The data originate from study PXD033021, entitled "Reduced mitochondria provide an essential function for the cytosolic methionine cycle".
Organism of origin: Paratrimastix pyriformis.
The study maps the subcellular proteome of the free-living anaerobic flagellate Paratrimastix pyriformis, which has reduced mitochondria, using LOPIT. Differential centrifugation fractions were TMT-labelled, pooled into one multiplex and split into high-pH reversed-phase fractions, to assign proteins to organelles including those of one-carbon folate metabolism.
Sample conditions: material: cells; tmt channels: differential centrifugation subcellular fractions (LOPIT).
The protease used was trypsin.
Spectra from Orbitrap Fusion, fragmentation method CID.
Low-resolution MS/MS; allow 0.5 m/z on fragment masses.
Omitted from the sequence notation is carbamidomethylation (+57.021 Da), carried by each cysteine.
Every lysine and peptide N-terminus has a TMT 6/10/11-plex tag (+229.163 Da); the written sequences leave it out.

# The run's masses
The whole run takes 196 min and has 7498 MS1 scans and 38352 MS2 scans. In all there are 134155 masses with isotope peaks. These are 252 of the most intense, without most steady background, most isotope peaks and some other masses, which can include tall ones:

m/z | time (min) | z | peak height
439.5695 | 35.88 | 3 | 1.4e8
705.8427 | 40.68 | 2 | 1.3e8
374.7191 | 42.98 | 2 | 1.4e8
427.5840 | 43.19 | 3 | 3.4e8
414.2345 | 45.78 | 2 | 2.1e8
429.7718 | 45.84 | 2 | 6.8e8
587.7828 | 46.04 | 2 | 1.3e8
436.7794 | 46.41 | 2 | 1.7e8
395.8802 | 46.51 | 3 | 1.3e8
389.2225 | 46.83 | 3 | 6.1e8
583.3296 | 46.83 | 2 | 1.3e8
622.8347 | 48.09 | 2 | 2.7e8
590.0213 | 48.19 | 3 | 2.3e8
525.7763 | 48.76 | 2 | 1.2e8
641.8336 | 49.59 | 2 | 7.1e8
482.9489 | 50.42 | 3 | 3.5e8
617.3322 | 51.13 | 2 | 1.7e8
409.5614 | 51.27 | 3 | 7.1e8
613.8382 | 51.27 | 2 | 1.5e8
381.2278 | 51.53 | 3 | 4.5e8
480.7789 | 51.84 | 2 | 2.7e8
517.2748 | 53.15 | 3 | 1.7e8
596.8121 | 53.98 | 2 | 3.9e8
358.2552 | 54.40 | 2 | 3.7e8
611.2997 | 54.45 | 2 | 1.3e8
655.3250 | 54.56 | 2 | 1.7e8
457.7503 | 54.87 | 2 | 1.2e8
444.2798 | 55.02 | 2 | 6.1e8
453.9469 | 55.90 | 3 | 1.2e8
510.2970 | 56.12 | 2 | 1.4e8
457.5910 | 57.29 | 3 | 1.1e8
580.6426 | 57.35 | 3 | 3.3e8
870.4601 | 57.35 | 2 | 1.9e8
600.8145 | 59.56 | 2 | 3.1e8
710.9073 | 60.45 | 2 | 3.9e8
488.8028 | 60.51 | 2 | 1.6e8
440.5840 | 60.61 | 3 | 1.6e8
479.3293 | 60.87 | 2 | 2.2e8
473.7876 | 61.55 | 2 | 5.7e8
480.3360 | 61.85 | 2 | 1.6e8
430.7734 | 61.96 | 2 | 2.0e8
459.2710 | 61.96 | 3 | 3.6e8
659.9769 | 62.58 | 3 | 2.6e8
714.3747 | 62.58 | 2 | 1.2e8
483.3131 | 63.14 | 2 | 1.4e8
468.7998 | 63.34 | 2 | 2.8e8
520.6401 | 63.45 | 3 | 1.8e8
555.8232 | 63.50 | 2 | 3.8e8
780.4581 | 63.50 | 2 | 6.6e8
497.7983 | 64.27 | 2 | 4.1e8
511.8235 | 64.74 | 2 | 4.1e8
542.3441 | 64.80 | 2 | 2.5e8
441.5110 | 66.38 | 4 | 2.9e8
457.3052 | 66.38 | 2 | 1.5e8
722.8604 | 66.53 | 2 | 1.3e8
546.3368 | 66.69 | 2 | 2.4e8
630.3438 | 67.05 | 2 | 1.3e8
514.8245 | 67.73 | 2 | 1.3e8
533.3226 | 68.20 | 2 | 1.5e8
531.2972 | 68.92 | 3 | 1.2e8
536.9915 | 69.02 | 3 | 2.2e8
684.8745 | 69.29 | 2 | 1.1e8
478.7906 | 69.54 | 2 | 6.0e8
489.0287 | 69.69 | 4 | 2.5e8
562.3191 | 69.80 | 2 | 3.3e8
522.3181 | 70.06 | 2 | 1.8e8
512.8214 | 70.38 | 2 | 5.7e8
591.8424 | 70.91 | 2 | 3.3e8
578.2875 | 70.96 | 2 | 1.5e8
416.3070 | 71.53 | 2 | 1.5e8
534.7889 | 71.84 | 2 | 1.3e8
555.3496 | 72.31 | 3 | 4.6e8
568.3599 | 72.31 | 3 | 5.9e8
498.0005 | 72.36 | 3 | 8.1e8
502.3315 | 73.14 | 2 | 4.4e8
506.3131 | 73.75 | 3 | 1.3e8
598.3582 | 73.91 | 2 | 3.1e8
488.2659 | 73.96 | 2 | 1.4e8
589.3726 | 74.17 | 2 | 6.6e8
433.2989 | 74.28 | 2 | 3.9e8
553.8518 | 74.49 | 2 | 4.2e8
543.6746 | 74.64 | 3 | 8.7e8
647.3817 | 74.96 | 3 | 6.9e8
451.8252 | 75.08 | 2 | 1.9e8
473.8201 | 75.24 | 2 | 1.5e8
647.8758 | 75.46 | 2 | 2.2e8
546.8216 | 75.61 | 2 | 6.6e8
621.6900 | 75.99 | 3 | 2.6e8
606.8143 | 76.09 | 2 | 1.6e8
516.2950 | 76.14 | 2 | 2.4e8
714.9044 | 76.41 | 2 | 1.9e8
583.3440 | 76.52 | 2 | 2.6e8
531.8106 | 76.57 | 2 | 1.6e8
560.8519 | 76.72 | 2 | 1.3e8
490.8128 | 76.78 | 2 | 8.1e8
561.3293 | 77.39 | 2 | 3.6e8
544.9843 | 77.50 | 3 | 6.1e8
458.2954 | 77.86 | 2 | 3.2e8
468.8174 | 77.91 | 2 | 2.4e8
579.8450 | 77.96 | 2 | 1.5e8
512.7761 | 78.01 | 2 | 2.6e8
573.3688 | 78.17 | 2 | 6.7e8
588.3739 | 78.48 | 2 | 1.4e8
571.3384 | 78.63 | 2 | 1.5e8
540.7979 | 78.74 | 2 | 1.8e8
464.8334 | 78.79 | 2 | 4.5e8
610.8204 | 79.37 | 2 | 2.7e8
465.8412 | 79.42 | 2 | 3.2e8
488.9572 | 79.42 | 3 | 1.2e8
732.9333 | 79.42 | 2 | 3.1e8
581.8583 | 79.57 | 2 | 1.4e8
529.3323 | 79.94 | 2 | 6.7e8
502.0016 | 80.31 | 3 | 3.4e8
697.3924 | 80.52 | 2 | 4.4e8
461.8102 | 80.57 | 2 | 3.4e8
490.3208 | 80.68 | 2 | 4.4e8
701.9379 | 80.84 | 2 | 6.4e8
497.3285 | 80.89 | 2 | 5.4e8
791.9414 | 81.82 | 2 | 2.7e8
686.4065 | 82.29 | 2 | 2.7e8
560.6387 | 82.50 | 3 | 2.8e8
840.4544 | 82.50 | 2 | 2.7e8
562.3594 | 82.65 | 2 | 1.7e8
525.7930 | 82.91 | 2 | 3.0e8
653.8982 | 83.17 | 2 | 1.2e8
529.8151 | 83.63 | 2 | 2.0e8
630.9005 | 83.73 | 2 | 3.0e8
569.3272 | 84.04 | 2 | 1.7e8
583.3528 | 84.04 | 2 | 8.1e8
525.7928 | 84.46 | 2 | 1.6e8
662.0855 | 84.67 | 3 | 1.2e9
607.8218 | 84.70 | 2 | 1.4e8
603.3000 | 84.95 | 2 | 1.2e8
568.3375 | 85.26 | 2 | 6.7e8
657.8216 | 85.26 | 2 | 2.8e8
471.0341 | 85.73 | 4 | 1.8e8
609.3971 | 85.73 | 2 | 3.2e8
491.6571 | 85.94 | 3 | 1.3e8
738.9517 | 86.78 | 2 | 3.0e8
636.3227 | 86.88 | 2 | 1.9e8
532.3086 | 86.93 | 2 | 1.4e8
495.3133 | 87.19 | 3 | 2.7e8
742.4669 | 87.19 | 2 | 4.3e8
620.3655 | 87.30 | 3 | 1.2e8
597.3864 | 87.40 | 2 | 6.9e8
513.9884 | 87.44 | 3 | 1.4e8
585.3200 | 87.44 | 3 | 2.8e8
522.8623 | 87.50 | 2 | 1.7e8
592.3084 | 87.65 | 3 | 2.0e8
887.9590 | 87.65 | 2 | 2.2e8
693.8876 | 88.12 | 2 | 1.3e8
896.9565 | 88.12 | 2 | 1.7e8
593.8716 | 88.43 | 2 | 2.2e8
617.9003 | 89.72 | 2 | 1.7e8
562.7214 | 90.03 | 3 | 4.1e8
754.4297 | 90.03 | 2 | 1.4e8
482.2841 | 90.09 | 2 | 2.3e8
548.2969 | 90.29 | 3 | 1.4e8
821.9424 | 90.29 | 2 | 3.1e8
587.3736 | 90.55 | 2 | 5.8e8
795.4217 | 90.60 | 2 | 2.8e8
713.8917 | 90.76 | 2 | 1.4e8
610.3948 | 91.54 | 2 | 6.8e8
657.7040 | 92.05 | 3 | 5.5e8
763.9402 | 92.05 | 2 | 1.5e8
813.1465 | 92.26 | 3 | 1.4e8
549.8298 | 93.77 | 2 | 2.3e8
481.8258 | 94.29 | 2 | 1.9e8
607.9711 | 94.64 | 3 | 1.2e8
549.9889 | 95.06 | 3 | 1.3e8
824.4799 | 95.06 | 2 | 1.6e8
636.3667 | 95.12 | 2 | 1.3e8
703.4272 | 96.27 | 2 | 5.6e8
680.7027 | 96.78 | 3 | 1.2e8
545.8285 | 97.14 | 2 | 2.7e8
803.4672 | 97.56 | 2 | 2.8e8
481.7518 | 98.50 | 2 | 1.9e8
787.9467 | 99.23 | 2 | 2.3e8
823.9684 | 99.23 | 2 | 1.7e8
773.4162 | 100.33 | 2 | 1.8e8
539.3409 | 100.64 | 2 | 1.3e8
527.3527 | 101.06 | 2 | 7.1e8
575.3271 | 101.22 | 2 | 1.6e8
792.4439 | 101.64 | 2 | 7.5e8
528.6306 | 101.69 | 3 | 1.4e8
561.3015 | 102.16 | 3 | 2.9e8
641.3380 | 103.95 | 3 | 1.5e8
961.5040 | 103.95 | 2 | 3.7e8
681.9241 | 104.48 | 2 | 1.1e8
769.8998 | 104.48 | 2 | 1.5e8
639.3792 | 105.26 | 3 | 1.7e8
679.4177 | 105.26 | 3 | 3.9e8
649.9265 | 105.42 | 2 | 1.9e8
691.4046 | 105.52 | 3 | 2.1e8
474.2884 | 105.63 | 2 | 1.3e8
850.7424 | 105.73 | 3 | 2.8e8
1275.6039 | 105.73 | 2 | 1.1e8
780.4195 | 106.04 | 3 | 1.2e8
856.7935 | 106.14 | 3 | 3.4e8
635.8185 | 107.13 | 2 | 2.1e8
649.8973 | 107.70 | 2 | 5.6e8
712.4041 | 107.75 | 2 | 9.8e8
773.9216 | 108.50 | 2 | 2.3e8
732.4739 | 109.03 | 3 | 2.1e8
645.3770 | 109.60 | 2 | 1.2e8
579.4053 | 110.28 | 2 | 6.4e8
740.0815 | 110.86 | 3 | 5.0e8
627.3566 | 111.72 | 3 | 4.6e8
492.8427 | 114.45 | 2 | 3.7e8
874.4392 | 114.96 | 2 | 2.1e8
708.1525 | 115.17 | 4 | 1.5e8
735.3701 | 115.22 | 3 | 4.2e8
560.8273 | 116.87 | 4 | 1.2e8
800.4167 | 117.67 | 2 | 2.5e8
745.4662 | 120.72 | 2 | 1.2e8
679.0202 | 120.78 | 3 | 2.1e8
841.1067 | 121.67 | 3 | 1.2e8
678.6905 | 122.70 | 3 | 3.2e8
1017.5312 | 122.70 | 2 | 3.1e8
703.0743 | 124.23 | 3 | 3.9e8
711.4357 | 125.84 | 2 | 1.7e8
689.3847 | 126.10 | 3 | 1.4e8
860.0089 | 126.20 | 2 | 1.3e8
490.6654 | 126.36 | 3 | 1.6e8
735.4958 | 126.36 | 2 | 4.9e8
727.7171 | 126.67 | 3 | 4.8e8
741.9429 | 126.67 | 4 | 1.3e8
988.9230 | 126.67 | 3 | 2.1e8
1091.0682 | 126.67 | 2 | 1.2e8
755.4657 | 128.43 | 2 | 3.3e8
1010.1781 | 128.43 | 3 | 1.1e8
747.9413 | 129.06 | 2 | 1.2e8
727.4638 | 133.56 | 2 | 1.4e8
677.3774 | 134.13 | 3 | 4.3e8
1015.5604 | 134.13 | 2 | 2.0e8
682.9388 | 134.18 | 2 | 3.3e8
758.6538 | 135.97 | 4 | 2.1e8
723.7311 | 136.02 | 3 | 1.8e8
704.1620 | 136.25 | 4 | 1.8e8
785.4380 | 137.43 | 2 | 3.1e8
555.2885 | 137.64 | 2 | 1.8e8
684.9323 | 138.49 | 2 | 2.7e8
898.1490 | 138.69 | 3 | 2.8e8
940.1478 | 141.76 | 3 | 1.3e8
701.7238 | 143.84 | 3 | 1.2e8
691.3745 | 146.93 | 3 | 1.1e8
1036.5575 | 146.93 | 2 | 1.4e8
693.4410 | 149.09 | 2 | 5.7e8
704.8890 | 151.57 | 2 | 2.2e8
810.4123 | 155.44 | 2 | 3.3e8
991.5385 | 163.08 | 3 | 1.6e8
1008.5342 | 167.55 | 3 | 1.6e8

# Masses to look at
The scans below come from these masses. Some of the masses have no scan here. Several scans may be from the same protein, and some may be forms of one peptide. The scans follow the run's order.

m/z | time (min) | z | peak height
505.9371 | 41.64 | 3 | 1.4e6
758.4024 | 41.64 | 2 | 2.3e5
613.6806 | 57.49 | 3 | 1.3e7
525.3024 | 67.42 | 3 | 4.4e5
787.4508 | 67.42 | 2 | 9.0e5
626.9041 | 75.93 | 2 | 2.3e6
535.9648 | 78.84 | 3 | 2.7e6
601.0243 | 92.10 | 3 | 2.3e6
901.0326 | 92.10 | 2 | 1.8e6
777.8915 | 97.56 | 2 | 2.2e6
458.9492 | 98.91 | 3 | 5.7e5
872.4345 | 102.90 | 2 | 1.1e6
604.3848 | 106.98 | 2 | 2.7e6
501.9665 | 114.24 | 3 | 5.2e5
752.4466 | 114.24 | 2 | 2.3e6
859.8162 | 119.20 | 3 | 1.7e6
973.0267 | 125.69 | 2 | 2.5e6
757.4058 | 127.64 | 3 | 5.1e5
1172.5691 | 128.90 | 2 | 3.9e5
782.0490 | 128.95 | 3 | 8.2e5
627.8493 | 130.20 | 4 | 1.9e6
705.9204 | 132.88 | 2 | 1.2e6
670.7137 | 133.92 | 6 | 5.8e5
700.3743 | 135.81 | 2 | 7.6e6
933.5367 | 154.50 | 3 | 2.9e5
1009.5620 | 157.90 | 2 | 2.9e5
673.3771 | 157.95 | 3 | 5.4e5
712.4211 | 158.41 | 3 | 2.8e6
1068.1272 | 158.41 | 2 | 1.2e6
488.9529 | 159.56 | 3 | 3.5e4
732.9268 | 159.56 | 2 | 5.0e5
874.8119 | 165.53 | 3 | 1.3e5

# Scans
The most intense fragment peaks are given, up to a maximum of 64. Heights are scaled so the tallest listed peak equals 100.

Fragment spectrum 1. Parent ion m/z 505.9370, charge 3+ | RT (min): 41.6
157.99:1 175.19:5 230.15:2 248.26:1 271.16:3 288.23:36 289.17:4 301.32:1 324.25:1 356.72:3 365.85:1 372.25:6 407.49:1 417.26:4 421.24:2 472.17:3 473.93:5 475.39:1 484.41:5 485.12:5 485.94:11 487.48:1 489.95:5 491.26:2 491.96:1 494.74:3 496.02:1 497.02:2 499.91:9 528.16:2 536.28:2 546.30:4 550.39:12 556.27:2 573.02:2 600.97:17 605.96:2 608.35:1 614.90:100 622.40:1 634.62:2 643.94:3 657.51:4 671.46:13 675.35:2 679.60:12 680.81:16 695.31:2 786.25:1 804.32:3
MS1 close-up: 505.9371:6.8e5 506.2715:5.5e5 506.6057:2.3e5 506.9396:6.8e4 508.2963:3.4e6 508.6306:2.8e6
Candidates, best first: {"AAPSREEEELR": "very high"}
From: Charged multivesicular body protein 4b (PAPYR_754, A0ABQ8UWB9)
Annotation: 614.90 b9^2 | 288.23 y2 | 671.46 b10^2 | 550.39 b8^2 | 485.94 b7^2 | 499.91 precursor-H2O^3 | 372.25 b2 | 175.19 y1 | 417.26 y3 | 546.30 y4 | 356.72 b5^2 | 804.32 y6 | 271.16 y2-NH3 | 675.35 y5 | 421.24 b6^2 | 573.02 y9^2

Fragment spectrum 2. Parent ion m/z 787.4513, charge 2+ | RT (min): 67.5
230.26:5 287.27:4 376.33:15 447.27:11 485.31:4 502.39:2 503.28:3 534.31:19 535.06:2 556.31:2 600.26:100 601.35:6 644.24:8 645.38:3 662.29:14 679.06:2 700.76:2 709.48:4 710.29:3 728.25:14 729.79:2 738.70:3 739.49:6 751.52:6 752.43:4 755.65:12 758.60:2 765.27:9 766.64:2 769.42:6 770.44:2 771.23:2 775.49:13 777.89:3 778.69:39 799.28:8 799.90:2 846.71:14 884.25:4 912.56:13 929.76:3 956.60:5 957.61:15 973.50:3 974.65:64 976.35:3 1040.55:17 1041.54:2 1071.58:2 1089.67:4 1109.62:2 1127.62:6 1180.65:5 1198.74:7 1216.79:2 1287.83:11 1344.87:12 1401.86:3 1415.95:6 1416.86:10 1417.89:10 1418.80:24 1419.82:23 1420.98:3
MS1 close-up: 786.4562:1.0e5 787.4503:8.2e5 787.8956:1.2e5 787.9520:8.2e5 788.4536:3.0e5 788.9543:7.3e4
Candidates, best first: {"GPTDQALQSAK": "very high"}
From: Activating signal cointegrator 1 complex subunit 1 (PAPYR_4203, A0ABQ8UKS3)
Annotation: 600.26 b4 | 974.65 y7 | 778.69 precursor-H2O^2 | 534.31 y3 | 1040.55 b8 | 376.33 y1 | 957.61 y7-NH3 | 846.71 y6 | 728.25 b5 | 662.29 y4 | 912.56 b7 | 775.49 y5 | 1287.83 y10 | 447.27 y2 | 799.28 b6 | 1198.74 b10 | 1127.62 b9 | 601.35 b4 iso1 | 956.60 y7-H2O | 1180.65 b10-H2O | 485.31 b3 | 1089.67 y8 | 287.27 b1 | 1041.54 b8 iso1 | 758.60 y5-NH3 | 1109.62 b9-H2O | 1071.58 y8-H2O

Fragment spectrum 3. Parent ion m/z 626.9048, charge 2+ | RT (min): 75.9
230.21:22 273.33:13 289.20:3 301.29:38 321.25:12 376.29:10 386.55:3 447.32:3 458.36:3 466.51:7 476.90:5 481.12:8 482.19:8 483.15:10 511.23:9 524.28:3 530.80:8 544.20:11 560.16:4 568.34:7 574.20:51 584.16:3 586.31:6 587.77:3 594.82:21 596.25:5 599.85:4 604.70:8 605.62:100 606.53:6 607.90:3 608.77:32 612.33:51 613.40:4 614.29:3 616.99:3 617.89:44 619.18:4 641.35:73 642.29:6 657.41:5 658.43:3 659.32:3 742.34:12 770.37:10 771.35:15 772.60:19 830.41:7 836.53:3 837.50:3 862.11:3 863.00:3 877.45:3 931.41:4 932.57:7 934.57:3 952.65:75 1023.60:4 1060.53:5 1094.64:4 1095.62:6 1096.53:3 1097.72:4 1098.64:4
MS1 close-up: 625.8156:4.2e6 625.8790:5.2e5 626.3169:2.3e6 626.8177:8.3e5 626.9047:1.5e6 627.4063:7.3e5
Candidates, best first: {"APLTPPAK": "high"}
From: PH domain-containing protein (PAPYR_1382, A0ABQ8UVQ2)
Annotation: 952.65 y7 | 641.35 y4 | 612.33 b4 | 617.89 precursor-H2O^2 | 301.29 b1 | 273.33 a1 | 742.34 y5 | 321.25 y4^2 | 544.20 y3 | 483.15 a3 | 376.29 y1 | 511.23 b3 | 642.29 y4 iso1 | 613.40 b4 iso1 | 837.50 y6-H2O | 934.57 y7-H2O | 877.45 b7 | 447.32 y2

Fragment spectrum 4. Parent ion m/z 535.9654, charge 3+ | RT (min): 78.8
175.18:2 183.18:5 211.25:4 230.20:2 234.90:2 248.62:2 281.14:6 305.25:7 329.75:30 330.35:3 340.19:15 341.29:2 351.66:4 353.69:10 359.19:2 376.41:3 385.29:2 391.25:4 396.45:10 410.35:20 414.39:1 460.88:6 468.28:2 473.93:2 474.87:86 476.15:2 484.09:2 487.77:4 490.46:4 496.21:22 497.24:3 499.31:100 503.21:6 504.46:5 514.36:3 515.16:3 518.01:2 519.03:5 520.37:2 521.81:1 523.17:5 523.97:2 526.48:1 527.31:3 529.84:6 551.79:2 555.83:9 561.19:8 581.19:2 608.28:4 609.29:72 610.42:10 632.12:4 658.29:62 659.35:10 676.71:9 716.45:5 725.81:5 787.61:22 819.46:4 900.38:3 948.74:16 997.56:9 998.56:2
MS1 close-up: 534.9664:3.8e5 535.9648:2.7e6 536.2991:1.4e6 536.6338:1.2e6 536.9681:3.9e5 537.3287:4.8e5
Candidates, best first: {"EHLPIEPGLTDR": "very high"}
From: Uncharacterized protein (PAPYR_4674, A0ABQ8UJG4)
Annotation: 499.31 y9^2 | 474.87 b6^2 | 609.29 b3 | 658.29 y6 | 329.75 y6^2 | 496.21 b2 | 410.35 b5^2 | 610.42 b3 iso1 | 659.35 y6 iso1 | 353.69 b4^2 | 555.83 y10^2 | 997.56 y9 | 561.19 y5 | 305.25 b3^2 | 281.14 y5^2 | 523.17 b7^2 | 716.45 b11^2 | 391.25 y3 | 608.28 b9^2 | 819.46 b5 | 497.24 b2 iso1 | 900.38 y8 | 998.56 y9 iso1 | 175.18 y1

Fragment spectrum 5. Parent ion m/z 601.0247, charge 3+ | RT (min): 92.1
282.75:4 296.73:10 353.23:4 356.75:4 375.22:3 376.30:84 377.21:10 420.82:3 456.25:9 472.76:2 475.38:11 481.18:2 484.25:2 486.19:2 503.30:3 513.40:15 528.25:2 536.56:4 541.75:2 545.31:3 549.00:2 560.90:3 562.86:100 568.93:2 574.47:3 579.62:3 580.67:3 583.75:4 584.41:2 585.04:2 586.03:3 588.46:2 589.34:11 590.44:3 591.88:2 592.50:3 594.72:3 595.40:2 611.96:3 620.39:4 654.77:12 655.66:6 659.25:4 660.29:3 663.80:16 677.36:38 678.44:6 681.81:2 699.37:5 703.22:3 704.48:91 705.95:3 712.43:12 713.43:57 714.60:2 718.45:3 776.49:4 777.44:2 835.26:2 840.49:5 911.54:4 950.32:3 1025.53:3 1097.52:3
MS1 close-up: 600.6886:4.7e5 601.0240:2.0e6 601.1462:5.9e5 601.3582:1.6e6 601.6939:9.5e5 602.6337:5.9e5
Candidates, best first: {"QQLIQANVDSVK": "very high"}
From: PH domain-containing protein (PAPYR_1382, A0ABQ8UVQ2)
Annotation: 562.86 b8^2 | 704.48 b11-H2O^2 | 376.30 y1 | 713.43 b11^2 | 677.36 y4 | 663.80 b10^2 | 513.40 b7^2 | 654.77 b10-H2O^2 | 712.43 b4 | 475.38 y2 | 377.21 y1 iso1 | 456.25 b6^2 | 678.44 y4 iso1 | 840.49 b5 | 911.54 b6 | 620.39 b9^2 | 776.49 y5 | 1025.53 b7 | 486.19 b2 | 777.44 y5 iso1

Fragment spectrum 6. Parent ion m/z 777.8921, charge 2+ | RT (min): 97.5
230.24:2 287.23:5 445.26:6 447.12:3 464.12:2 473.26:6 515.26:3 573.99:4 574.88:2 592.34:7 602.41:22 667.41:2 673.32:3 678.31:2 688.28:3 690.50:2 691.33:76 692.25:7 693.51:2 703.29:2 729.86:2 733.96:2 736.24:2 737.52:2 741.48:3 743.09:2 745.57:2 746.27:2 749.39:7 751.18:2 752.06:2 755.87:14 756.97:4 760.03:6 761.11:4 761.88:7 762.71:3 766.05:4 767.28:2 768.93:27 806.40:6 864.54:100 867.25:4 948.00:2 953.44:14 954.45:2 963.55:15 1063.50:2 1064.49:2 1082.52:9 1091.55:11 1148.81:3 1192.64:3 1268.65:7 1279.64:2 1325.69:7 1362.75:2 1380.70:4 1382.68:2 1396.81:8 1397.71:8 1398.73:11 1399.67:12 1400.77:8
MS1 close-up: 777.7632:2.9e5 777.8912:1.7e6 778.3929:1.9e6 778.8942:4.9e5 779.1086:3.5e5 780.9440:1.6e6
Candidates, best first: {"GWEFDVQTSTR": "very high"}
From: PH domain-containing protein (PAPYR_1382, A0ABQ8UVQ2)
Annotation: 864.54 b5 | 691.33 y6 | 768.93 precursor-H2O^2 | 602.41 b3 | 963.55 b6 | 953.44 y8 | 1091.55 b7 | 1082.52 y9 | 692.25 y6 iso1 | 1268.65 y10 | 749.39 b4 | 592.34 y5 | 473.26 b2 | 445.26 a2 | 806.40 y7 | 287.23 b1 | 1380.70 b10 | 1192.64 b8 | 673.32 y6-H2O | 1362.75 b10-H2O | 1279.64 b9 | 954.45 y8 iso1

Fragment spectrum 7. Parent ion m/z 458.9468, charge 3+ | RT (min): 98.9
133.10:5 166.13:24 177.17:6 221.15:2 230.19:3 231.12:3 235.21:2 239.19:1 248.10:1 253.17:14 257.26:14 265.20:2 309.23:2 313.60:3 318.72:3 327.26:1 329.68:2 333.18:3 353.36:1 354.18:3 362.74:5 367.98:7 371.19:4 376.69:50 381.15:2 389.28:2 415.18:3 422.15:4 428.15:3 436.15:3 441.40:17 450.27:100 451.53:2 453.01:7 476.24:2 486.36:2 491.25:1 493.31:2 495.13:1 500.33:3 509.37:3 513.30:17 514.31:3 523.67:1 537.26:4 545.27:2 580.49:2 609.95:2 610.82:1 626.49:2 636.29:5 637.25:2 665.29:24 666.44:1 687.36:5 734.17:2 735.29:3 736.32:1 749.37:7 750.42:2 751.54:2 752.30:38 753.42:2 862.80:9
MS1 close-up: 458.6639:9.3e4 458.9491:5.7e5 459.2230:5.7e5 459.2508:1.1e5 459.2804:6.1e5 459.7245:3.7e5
Candidates, best first: {"VFCLLHK": "low"}
From: Ras-related GTP-binding protein A (PAPYR_1063, A0ABQ8UUA6), if the peptide is right
Annotation: 450.27 y5^2 | 441.40 y5-H2O^2 | 513.30 y2 | 257.26 y2^2 | 749.37 b4 | 636.29 b3 | 500.33 b6^2 | 514.31 y2 iso1 | 637.25 b3 iso1 | 750.42 b4 iso1

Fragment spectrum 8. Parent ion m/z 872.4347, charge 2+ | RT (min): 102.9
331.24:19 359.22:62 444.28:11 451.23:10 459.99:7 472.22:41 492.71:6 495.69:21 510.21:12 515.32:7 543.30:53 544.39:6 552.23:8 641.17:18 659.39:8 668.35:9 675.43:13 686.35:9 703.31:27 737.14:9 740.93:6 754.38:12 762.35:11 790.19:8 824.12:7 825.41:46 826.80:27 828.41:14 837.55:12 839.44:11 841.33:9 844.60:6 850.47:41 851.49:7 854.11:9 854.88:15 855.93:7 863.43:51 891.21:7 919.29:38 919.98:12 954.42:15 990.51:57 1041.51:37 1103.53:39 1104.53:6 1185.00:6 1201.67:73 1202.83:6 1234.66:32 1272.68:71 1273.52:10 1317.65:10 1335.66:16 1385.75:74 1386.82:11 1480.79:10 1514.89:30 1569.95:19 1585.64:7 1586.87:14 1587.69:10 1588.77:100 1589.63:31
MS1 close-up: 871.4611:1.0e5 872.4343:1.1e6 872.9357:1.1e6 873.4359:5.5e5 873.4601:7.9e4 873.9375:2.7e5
Candidates, best first: no confident match

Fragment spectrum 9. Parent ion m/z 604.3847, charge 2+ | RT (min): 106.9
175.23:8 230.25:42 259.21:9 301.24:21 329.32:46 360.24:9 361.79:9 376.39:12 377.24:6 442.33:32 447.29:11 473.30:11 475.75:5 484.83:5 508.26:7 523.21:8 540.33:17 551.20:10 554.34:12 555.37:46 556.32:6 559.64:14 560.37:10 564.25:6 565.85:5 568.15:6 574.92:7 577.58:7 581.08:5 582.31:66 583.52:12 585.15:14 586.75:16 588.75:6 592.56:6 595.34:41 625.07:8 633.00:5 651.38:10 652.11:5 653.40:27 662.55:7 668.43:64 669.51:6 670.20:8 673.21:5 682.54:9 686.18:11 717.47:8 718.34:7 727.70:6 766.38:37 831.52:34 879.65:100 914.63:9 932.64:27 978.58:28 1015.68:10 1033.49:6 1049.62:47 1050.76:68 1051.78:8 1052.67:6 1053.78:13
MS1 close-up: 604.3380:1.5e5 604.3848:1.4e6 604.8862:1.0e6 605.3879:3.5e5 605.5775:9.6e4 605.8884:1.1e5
Candidates, best first: {"VLILYTTR": "very high"}
From: Flavodoxin-like domain-containing protein (PAPYR_5731, A0ABQ8UH26)
Annotation: 879.65 y7 | 668.43 b4 | 329.32 b1 | 555.37 b3 | 595.34 precursor-H2O^2 | 766.38 y6 | 831.52 b5 | 442.33 b2 | 653.40 y5 | 932.64 b6 | 301.24 a1 | 540.33 y4 | 1015.68 b7-H2O | 914.63 b6-H2O | 259.21 y2-NH3 | 360.24 y3-NH3 | 175.23 y1 | 523.21 y4-NH3 | 556.32 b3 iso1 | 669.51 b4 iso1 | 1033.49 b7

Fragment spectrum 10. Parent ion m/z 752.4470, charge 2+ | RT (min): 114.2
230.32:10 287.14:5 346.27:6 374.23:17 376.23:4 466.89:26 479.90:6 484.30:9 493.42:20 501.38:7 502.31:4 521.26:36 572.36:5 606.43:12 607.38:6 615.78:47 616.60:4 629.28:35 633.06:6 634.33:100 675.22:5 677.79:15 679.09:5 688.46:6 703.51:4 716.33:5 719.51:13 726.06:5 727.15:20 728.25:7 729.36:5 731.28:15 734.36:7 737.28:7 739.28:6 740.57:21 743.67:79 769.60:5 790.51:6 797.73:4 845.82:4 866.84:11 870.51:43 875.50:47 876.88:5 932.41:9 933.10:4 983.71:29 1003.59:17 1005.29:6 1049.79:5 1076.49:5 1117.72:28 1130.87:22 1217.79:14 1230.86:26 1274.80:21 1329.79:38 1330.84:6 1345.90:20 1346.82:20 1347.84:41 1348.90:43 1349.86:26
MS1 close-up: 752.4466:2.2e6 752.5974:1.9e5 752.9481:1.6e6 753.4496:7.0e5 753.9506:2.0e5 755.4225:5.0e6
Candidates, best first: {"GSFLLQGANLVR": "very high"}
From: PH domain-containing protein (PAPYR_1382, A0ABQ8UVQ2)
Annotation: 634.33 b4 | 743.67 precursor-H2O^2 | 875.50 b6 | 870.51 y8 | 1329.79 b11 | 521.26 b3 | 629.28 y6 | 983.71 y9 | 1117.72 b9 | 1230.86 b10 | 1130.87 y10 | 493.42 a3 | 1003.59 b8 | 374.23 b2 | 1217.79 y11 | 719.51 a5 | 606.43 a4 | 932.41 b7 | 484.30 y4-NH3 | 501.38 y4 | 1330.84 b11 iso1 | 346.27 a2 | 287.14 b1 | 572.36 y5

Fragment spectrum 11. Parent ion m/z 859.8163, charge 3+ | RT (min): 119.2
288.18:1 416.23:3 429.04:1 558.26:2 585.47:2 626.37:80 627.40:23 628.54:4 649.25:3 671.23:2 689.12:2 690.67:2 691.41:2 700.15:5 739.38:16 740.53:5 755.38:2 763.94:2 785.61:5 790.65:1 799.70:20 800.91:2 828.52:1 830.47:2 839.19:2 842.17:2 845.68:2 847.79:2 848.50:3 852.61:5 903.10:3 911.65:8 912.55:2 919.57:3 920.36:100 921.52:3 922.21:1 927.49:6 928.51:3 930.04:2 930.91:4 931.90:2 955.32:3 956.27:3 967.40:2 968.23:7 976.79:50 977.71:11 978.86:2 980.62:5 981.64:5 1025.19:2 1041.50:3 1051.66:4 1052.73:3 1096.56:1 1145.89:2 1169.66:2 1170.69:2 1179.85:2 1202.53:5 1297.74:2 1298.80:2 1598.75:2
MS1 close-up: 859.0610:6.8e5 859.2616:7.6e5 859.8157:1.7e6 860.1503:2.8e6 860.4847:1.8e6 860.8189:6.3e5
Candidates, best first: {"QAELNAANQQTQAQLLPLQLR": "very high"}
From: PH domain-containing protein (PAPYR_1382, A0ABQ8UVQ2)
Annotation: 920.36 b15^2 | 626.37 y5 | 976.79 b16^2 | 627.40 y5 iso1 | 799.70 b13^2 | 739.38 y6 | 927.49 b7 | 980.62 y8 | 740.53 y6 iso1 | 1051.66 y9 | 928.51 b7 iso1 | 1041.50 b8 | 416.23 y3 | 1052.73 y9 iso1 | 649.25 b10^2 | 1025.19 b17^2 | 1169.66 b9 | 558.26 b3 | 1170.69 b9 iso1 | 1297.74 b10 | 288.18 y2

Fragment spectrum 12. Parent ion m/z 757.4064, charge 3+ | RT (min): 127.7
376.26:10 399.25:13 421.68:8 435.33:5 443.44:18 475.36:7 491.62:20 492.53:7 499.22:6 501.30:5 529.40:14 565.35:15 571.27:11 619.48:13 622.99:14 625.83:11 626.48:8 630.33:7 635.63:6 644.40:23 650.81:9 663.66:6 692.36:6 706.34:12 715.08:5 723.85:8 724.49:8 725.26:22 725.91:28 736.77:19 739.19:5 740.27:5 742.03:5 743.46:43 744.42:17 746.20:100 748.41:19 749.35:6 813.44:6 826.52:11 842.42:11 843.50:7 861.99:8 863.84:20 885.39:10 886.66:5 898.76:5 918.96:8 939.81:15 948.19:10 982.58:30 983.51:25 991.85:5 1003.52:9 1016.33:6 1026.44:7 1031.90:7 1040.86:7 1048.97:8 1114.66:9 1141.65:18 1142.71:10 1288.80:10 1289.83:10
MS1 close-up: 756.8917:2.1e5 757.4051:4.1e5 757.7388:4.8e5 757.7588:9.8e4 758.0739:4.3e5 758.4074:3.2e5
Candidates, best first: {"TAIEVPADDFPHEALFLR": "very high"}
From: B box-type domain-containing protein (PAPYR_6559, A0ABQ8UK90)
Annotation: 743.46 b5 | 982.58 y8 | 644.40 b4 | 748.41 y6 | 1141.65 b9 | 443.44 y7^2 | 744.42 b5 iso1 | 565.35 y9^2 | 622.99 y10^2 | 619.48 y5 | 571.27 b9^2 | 826.52 b13^2 | 1288.80 b10 | 1142.71 b9 iso1 | 1289.83 b10 iso1 | 885.39 y7 | 918.96 b15^2 | 626.48 b4-H2O | 861.99 b14^2 | 749.35 y6 iso1 | 435.33 y3

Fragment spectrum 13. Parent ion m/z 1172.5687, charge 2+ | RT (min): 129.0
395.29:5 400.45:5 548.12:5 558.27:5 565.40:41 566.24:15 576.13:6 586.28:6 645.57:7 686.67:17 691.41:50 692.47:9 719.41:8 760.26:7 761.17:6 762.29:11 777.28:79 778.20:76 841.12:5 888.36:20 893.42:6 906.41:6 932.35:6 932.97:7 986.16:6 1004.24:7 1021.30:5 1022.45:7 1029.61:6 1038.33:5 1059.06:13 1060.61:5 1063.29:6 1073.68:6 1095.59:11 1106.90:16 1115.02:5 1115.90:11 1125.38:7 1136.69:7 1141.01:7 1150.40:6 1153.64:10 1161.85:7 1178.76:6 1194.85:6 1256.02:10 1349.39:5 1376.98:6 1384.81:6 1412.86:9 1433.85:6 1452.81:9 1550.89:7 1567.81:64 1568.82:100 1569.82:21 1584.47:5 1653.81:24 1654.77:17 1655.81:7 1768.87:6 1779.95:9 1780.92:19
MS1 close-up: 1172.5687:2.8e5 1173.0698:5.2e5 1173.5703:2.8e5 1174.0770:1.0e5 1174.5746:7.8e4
Candidates, best first: {"AFQDAGLYVEEDPDNYLR": "very high"}
From: Activating signal cointegrator 1 complex subunit 1 (PAPYR_4203, A0ABQ8UKS3)
Annotation: 777.28 y6 | 1567.81 b12 | 691.41 b4 | 565.40 y4 | 1653.81 y14 | 1654.77 y14 iso1 | 566.24 y4 iso1 | 1095.59 b8 | 762.29 b5 | 692.47 b4 iso1 | 1412.86 y11 | 1452.81 b11 | 1779.95 b14 | 1022.45 y17^2 | 1550.89 b12-NH3 | 1768.87 y15 | 558.27 b3-H2O

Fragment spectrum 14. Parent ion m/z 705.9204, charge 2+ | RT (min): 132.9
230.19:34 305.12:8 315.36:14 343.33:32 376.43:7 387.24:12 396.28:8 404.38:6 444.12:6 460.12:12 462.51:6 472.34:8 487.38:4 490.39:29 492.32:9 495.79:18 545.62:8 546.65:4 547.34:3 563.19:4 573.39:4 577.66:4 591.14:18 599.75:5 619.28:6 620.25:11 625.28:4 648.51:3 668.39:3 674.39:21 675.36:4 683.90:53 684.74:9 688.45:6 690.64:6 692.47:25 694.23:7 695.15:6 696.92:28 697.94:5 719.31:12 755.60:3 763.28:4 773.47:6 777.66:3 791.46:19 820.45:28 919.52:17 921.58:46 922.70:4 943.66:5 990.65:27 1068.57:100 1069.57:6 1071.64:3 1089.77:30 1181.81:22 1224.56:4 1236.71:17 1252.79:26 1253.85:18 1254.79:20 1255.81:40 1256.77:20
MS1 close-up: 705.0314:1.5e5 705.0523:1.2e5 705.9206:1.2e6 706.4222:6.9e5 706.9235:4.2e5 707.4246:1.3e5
Candidates, best first: {"LFTTVQAVFR": "very high"}
From: Bardet-Biedl syndrome 5 protein (PAPYR_7439, A0ABQ8UEG5)
Annotation: 1068.57 y9 | 921.58 y8 | 343.33 b1 | 1089.77 b8 | 490.39 b2 | 696.92 precursor-H2O^2 | 820.45 y7 | 990.65 b7 | 692.47 b4 | 674.39 b4-H2O | 791.46 b5 | 1236.71 b9 | 919.52 b6 | 315.36 a1 | 719.31 y6 | 620.25 y5 | 492.32 y4 | 305.12 y2-NH3 | 472.34 b2-H2O | 1069.57 y9 iso1 | 773.47 b5-H2O | 573.39 b3-H2O | 922.70 y8 iso1 | 1071.64 b8-H2O

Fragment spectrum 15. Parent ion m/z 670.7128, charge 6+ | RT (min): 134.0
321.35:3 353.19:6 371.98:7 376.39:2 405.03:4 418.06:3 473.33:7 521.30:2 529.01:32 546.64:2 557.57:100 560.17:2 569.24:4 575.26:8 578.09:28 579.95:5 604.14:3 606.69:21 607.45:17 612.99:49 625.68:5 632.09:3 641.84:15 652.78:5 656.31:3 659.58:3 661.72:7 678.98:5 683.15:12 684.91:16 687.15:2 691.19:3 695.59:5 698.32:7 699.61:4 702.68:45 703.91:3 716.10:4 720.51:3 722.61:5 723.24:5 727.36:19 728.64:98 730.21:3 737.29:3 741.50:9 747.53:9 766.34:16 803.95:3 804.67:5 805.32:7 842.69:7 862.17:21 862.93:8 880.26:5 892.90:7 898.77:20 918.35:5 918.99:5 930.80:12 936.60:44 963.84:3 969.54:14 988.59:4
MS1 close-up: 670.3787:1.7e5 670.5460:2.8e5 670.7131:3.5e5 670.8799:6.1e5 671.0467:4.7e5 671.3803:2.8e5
Candidates, best first: no peptide assigned

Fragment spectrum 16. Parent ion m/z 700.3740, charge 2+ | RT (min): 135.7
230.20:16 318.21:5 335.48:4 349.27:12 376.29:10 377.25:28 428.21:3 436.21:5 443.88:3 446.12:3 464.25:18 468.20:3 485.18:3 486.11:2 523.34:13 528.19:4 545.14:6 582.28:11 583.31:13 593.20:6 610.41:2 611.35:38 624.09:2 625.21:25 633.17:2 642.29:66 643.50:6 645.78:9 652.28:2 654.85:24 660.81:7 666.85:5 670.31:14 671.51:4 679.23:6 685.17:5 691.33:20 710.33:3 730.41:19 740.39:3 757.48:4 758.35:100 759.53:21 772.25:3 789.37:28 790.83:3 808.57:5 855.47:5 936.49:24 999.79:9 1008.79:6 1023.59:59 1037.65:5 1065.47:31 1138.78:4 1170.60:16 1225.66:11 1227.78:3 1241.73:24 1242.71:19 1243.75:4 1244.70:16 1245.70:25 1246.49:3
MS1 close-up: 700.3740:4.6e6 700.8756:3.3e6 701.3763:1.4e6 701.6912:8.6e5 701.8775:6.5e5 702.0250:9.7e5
Candidates, best first: {"FSFFPPLCR": "very high"}
From: Uncharacterized protein (PAPYR_1210, A0ABQ8UZ49)
Annotation: 758.35 b4 | 642.29 y5 | 1023.59 y8 | 611.35 b3 | 1065.47 b7 | 377.25 b1 | 789.37 y6 | 625.21 y5-NH3 | 936.49 y7 | 759.53 b4 iso1 | 691.33 precursor-H2O^2 | 730.41 a4 | 464.25 b2 | 583.31 a3 | 349.27 a1 | 1225.66 b8 | 855.47 b5 | 436.21 a2 | 318.21 y2-NH3 | 1037.65 a7 | 528.19 y4-NH3 | 740.39 b4-H2O

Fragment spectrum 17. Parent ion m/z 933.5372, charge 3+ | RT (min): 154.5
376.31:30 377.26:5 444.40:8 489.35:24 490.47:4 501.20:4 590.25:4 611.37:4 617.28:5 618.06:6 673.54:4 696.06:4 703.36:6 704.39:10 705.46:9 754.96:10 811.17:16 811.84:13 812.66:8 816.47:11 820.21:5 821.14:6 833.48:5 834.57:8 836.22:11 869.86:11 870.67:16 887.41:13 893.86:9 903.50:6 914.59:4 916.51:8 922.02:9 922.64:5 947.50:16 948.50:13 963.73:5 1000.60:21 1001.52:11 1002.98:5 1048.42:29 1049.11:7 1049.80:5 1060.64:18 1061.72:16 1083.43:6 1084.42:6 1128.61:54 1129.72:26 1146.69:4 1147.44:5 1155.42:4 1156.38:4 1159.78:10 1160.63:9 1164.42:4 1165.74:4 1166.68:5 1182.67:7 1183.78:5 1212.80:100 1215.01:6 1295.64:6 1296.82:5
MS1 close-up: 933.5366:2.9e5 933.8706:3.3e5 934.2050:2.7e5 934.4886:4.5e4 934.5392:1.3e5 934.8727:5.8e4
Candidates, best first: {"SASDLLALQPAETLVINESQLK": "very high"}
From: Flavodoxin-like domain-containing protein (PAPYR_5731, A0ABQ8UH26)
Annotation: 1128.61 b9 | 376.31 y1 | 1048.42 b18^2 or y17^2 | 1129.72 b9 iso1 | 489.35 y2 | 1000.60 b8 | 1060.64 y7 | 947.50 y6 | 887.41 b7 | 869.86 b15^2 | 836.22 y13^2 | 1001.52 b8 iso1 | 816.47 b6 | 704.39 y4 | 1159.78 y8 | 754.96 b13-H2O^2 | 1160.63 y8 iso1 | 703.36 b5 | 617.28 y3 | 833.48 y5 | 377.26 y1 iso1 | 1146.69 b20-H2O^2 | 490.47 y2 iso1 | 590.25 b4

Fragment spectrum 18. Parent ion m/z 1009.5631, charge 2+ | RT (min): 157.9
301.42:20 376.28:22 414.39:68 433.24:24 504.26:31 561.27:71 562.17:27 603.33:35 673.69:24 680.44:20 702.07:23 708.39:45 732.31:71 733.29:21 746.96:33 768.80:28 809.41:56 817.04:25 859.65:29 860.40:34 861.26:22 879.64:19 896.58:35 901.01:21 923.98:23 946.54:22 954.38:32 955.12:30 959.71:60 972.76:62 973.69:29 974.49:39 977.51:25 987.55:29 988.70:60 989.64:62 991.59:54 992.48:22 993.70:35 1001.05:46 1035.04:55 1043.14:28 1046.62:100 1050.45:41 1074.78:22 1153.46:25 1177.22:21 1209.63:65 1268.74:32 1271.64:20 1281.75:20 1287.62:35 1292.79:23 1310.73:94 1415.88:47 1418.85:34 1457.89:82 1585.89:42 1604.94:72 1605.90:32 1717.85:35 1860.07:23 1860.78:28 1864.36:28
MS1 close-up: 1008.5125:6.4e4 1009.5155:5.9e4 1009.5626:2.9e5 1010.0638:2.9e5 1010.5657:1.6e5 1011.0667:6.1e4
Candidates, best first: {"ALFFTYWQEVAGK": "very high"}
From: Uncharacterized protein (PAPYR_4674, A0ABQ8UJG4)
Annotation: 1046.62 y7 | 1310.73 y9 | 1457.89 y10 | 1604.94 y11 | 561.27 b3 | 732.31 y5 | 414.39 b2 | 1209.63 y8 | 972.76 b6 | 809.41 b5 | 1415.88 b9 | 708.39 b4 | 1585.89 b11 | 1717.85 y12 | 603.33 y4 | 860.40 y6 | 1605.90 y11 iso1 | 1268.74 b8-H2O | 504.26 y3 | 859.65 y12^2 | 973.69 b6 iso1 | 562.17 b3 iso1 | 433.24 y2 | 1292.79 y9-H2O | 861.26 y6 iso1 | 376.28 y1 | 733.29 y5 iso1 | 301.42 b1 | 680.44 a4

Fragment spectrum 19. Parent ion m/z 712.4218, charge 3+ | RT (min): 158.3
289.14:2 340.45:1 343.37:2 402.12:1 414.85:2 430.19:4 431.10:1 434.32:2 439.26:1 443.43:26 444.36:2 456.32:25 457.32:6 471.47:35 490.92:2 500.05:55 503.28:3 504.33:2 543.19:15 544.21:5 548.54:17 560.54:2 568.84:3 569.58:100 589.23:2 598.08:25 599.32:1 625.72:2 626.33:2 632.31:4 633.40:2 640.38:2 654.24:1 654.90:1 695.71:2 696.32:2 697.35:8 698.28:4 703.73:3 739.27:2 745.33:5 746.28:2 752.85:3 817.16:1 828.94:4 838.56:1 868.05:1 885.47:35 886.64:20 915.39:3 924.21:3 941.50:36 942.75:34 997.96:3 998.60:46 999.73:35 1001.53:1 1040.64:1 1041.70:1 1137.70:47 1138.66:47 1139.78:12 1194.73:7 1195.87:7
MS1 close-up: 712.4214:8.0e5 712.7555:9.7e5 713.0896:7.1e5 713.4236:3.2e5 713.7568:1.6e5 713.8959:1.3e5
Candidates, best first: {"LIPSGMGLPVPVIETINR": "very high"}
From: PH domain-containing protein (PAPYR_1382, A0ABQ8UVQ2)
Annotation: 569.58 y10^2 | 1137.70 y10 | 998.60 b8 | 941.50 y8 | 471.47 y8^2 | 999.73 b8 iso1 | 885.47 b7 | 443.43 b7^2 | 598.08 b10^2 | 456.32 b2 | 886.64 b7 iso1 | 548.54 b9^2 | 697.35 b5 | 1194.73 b10 | 1195.87 b10 iso1 | 457.32 b2 iso1 | 745.33 y6 | 698.28 b5 iso1 | 632.31 y5 | 503.28 y4 | 924.21 b16^2 | 289.14 y2 | 343.37 b1 | 633.40 y5 iso1 | 746.28 y6 iso1

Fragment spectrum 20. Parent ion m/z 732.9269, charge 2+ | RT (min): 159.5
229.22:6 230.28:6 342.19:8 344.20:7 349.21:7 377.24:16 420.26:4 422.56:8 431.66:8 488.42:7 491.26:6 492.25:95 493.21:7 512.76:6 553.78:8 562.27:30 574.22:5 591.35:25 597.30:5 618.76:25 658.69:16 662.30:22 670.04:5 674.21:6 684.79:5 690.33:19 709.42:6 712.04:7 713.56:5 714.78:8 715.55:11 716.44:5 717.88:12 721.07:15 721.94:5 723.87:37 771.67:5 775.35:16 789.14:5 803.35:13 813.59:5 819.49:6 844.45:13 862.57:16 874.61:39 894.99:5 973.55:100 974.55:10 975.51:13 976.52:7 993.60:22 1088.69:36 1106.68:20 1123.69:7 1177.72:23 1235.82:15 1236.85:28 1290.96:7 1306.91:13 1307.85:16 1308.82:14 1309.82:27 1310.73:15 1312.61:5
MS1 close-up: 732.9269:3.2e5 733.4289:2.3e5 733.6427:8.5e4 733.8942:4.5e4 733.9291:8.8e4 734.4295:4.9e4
Candidates, best first: {"FDVALSMLALR": "very high"}
From: Bardet-Biedl syndrome 5 protein (PAPYR_7439, A0ABQ8UEG5)
Annotation: 973.55 y9 | 492.25 b2 | 874.61 y8 | 723.87 precursor-H2O^2 | 1088.69 y10 | 591.35 b3 | 1177.72 b9 | 662.30 b4 | 993.60 b7 | 1106.68 b8 | 690.33 y6 | 775.35 b5 | 377.24 b1 | 862.57 b6 | 975.51 b7-H2O | 844.45 b6-H2O | 803.35 y7 | 974.55 y9 iso1 | 342.19 y3-NH3 | 1290.96 b10 | 493.21 b2 iso1 | 976.52 b7-H2O iso1 | 349.21 a1

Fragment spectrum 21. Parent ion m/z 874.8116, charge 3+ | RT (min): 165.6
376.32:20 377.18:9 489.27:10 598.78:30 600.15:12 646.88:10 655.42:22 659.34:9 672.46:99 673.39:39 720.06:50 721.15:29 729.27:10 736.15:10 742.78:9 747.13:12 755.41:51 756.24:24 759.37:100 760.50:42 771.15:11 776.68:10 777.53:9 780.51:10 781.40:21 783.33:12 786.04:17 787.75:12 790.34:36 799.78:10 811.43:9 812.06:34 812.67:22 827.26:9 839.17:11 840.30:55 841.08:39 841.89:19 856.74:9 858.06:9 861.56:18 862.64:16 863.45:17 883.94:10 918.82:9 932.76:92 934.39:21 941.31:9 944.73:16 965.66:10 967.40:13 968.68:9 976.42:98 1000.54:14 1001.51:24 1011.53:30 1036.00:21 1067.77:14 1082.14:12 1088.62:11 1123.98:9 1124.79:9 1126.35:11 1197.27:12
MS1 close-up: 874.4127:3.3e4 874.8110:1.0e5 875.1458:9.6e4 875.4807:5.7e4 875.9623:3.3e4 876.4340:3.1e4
Candidates, best first: {"DVEYFQNALEALGAISPQAK": "high"}
From: Ras-related GTP-binding protein A (PAPYR_1063, A0ABQ8UUA6)
Annotation: 759.37 y5 | 672.46 y4 | 976.42 b16^2 | 932.76 b15^2 | 840.30 b13^2 | 755.41 b11^2 | 720.06 b10^2 | 760.50 y5 iso1 | 673.39 y4 iso1 | 812.06 b12^2 | 1011.53 b6 | 655.42 y4-NH3 or b9^2 | 376.32 y1 | 1000.54 y8 | 1088.62 b18^2

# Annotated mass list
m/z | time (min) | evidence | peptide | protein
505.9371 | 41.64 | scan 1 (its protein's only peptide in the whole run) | AAPSREEEELR | Charged multivesicular body protein 4b (A0ABQ8UWB9) (rests on one peptide)
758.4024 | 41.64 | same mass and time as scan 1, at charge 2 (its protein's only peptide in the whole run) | AAPSREEEELR | Charged multivesicular body protein 4b (A0ABQ8UWB9) (rests on one peptide)
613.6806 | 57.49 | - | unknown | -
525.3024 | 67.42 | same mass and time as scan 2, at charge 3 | GPTDQALQSAK | Activating signal cointegrator 1 complex subunit 1 (A0ABQ8UKS3)
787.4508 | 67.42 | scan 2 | GPTDQALQSAK | Activating signal cointegrator 1 complex subunit 1 (A0ABQ8UKS3)
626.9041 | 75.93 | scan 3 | APLTPPAK | PH domain-containing protein (A0ABQ8UVQ2)
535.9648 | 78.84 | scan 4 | EHLPIEPGLTDR | Uncharacterized protein (A0ABQ8UJG4)
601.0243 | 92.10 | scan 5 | QQLIQANVDSVK | PH domain-containing protein (A0ABQ8UVQ2)
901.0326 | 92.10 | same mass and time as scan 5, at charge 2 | QQLIQANVDSVK | PH domain-containing protein (A0ABQ8UVQ2)
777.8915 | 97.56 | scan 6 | GWEFDVQTSTR | PH domain-containing protein (A0ABQ8UVQ2)
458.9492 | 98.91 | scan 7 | VFCLLHK (uncertain) | Ras-related GTP-binding protein A (A0ABQ8UUA6), if the peptide is right
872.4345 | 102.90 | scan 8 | unknown | -
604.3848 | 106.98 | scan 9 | VLILYTTR | Flavodoxin-like domain-containing protein (A0ABQ8UH26)
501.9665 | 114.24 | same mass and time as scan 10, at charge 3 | GSFLLQGANLVR | PH domain-containing protein (A0ABQ8UVQ2)
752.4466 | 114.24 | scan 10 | GSFLLQGANLVR | PH domain-containing protein (A0ABQ8UVQ2)
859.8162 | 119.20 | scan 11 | QAELNAANQQTQAQLLPLQLR | PH domain-containing protein (A0ABQ8UVQ2)
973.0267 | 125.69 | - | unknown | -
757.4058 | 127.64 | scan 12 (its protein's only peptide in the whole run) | TAIEVPADDFPHEALFLR | B box-type domain-containing protein (A0ABQ8UK90) (rests on one peptide)
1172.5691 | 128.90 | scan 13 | AFQDAGLYVEEDPDNYLR | Activating signal cointegrator 1 complex subunit 1 (A0ABQ8UKS3)
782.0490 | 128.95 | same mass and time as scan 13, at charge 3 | AFQDAGLYVEEDPDNYLR | Activating signal cointegrator 1 complex subunit 1 (A0ABQ8UKS3)
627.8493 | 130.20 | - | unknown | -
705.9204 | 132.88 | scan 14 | LFTTVQAVFR | Bardet-Biedl syndrome 5 protein (A0ABQ8UEG5)
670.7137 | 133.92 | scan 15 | unknown | -
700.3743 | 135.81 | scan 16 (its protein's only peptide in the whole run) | FSFFPPLCR | Uncharacterized protein (A0ABQ8UZ49) (rests on one peptide)
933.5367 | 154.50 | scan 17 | SASDLLALQPAETLVINESQLK | Flavodoxin-like domain-containing protein (A0ABQ8UH26)
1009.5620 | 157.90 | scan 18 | ALFFTYWQEVAGK | Uncharacterized protein (A0ABQ8UJG4)
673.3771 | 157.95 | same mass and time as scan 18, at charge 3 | ALFFTYWQEVAGK | Uncharacterized protein (A0ABQ8UJG4)
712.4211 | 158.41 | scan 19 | LIPSGMGLPVPVIETINR | PH domain-containing protein (A0ABQ8UVQ2)
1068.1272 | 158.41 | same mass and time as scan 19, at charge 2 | LIPSGMGLPVPVIETINR | PH domain-containing protein (A0ABQ8UVQ2)
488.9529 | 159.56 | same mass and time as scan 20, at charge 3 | FDVALSMLALR | Bardet-Biedl syndrome 5 protein (A0ABQ8UEG5)
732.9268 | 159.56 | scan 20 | FDVALSMLALR | Bardet-Biedl syndrome 5 protein (A0ABQ8UEG5)
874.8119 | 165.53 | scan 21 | DVEYFQNALEALGAISPQAK | Ras-related GTP-binding protein A (A0ABQ8UUA6)

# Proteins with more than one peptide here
- Scans 2 and 13: 2 peptides of Activating signal cointegrator 1 complex subunit 1 (PAPYR_4203, A0ABQ8UKS3). These scans cover residues 107-117 and 263-280 of its 564 residues.
- Scans 3, 5, 6, 10, 11 and 19: 6 peptides of PH domain-containing protein (PAPYR_1382, A0ABQ8UVQ2). These scans cover residues 55-66, 75-85, 118-135, 309-329, 339-346 and 380-391 of its 556 residues.
- Scans 4 and 18: 2 peptides of Uncharacterized protein (PAPYR_4674, A0ABQ8UJG4). These scans cover residues 558-582 of its 595 residues.
- Scans 9 and 17: 2 peptides of Flavodoxin-like domain-containing protein (PAPYR_5731, A0ABQ8UH26). These scans cover residues 22-29 and 148-169 of its 209 residues.
- Scans 14 and 20: 2 peptides of Bardet-Biedl syndrome 5 protein (PAPYR_7439, A0ABQ8UEG5). These scans cover residues 13-23 and 118-127 of its 362 residues.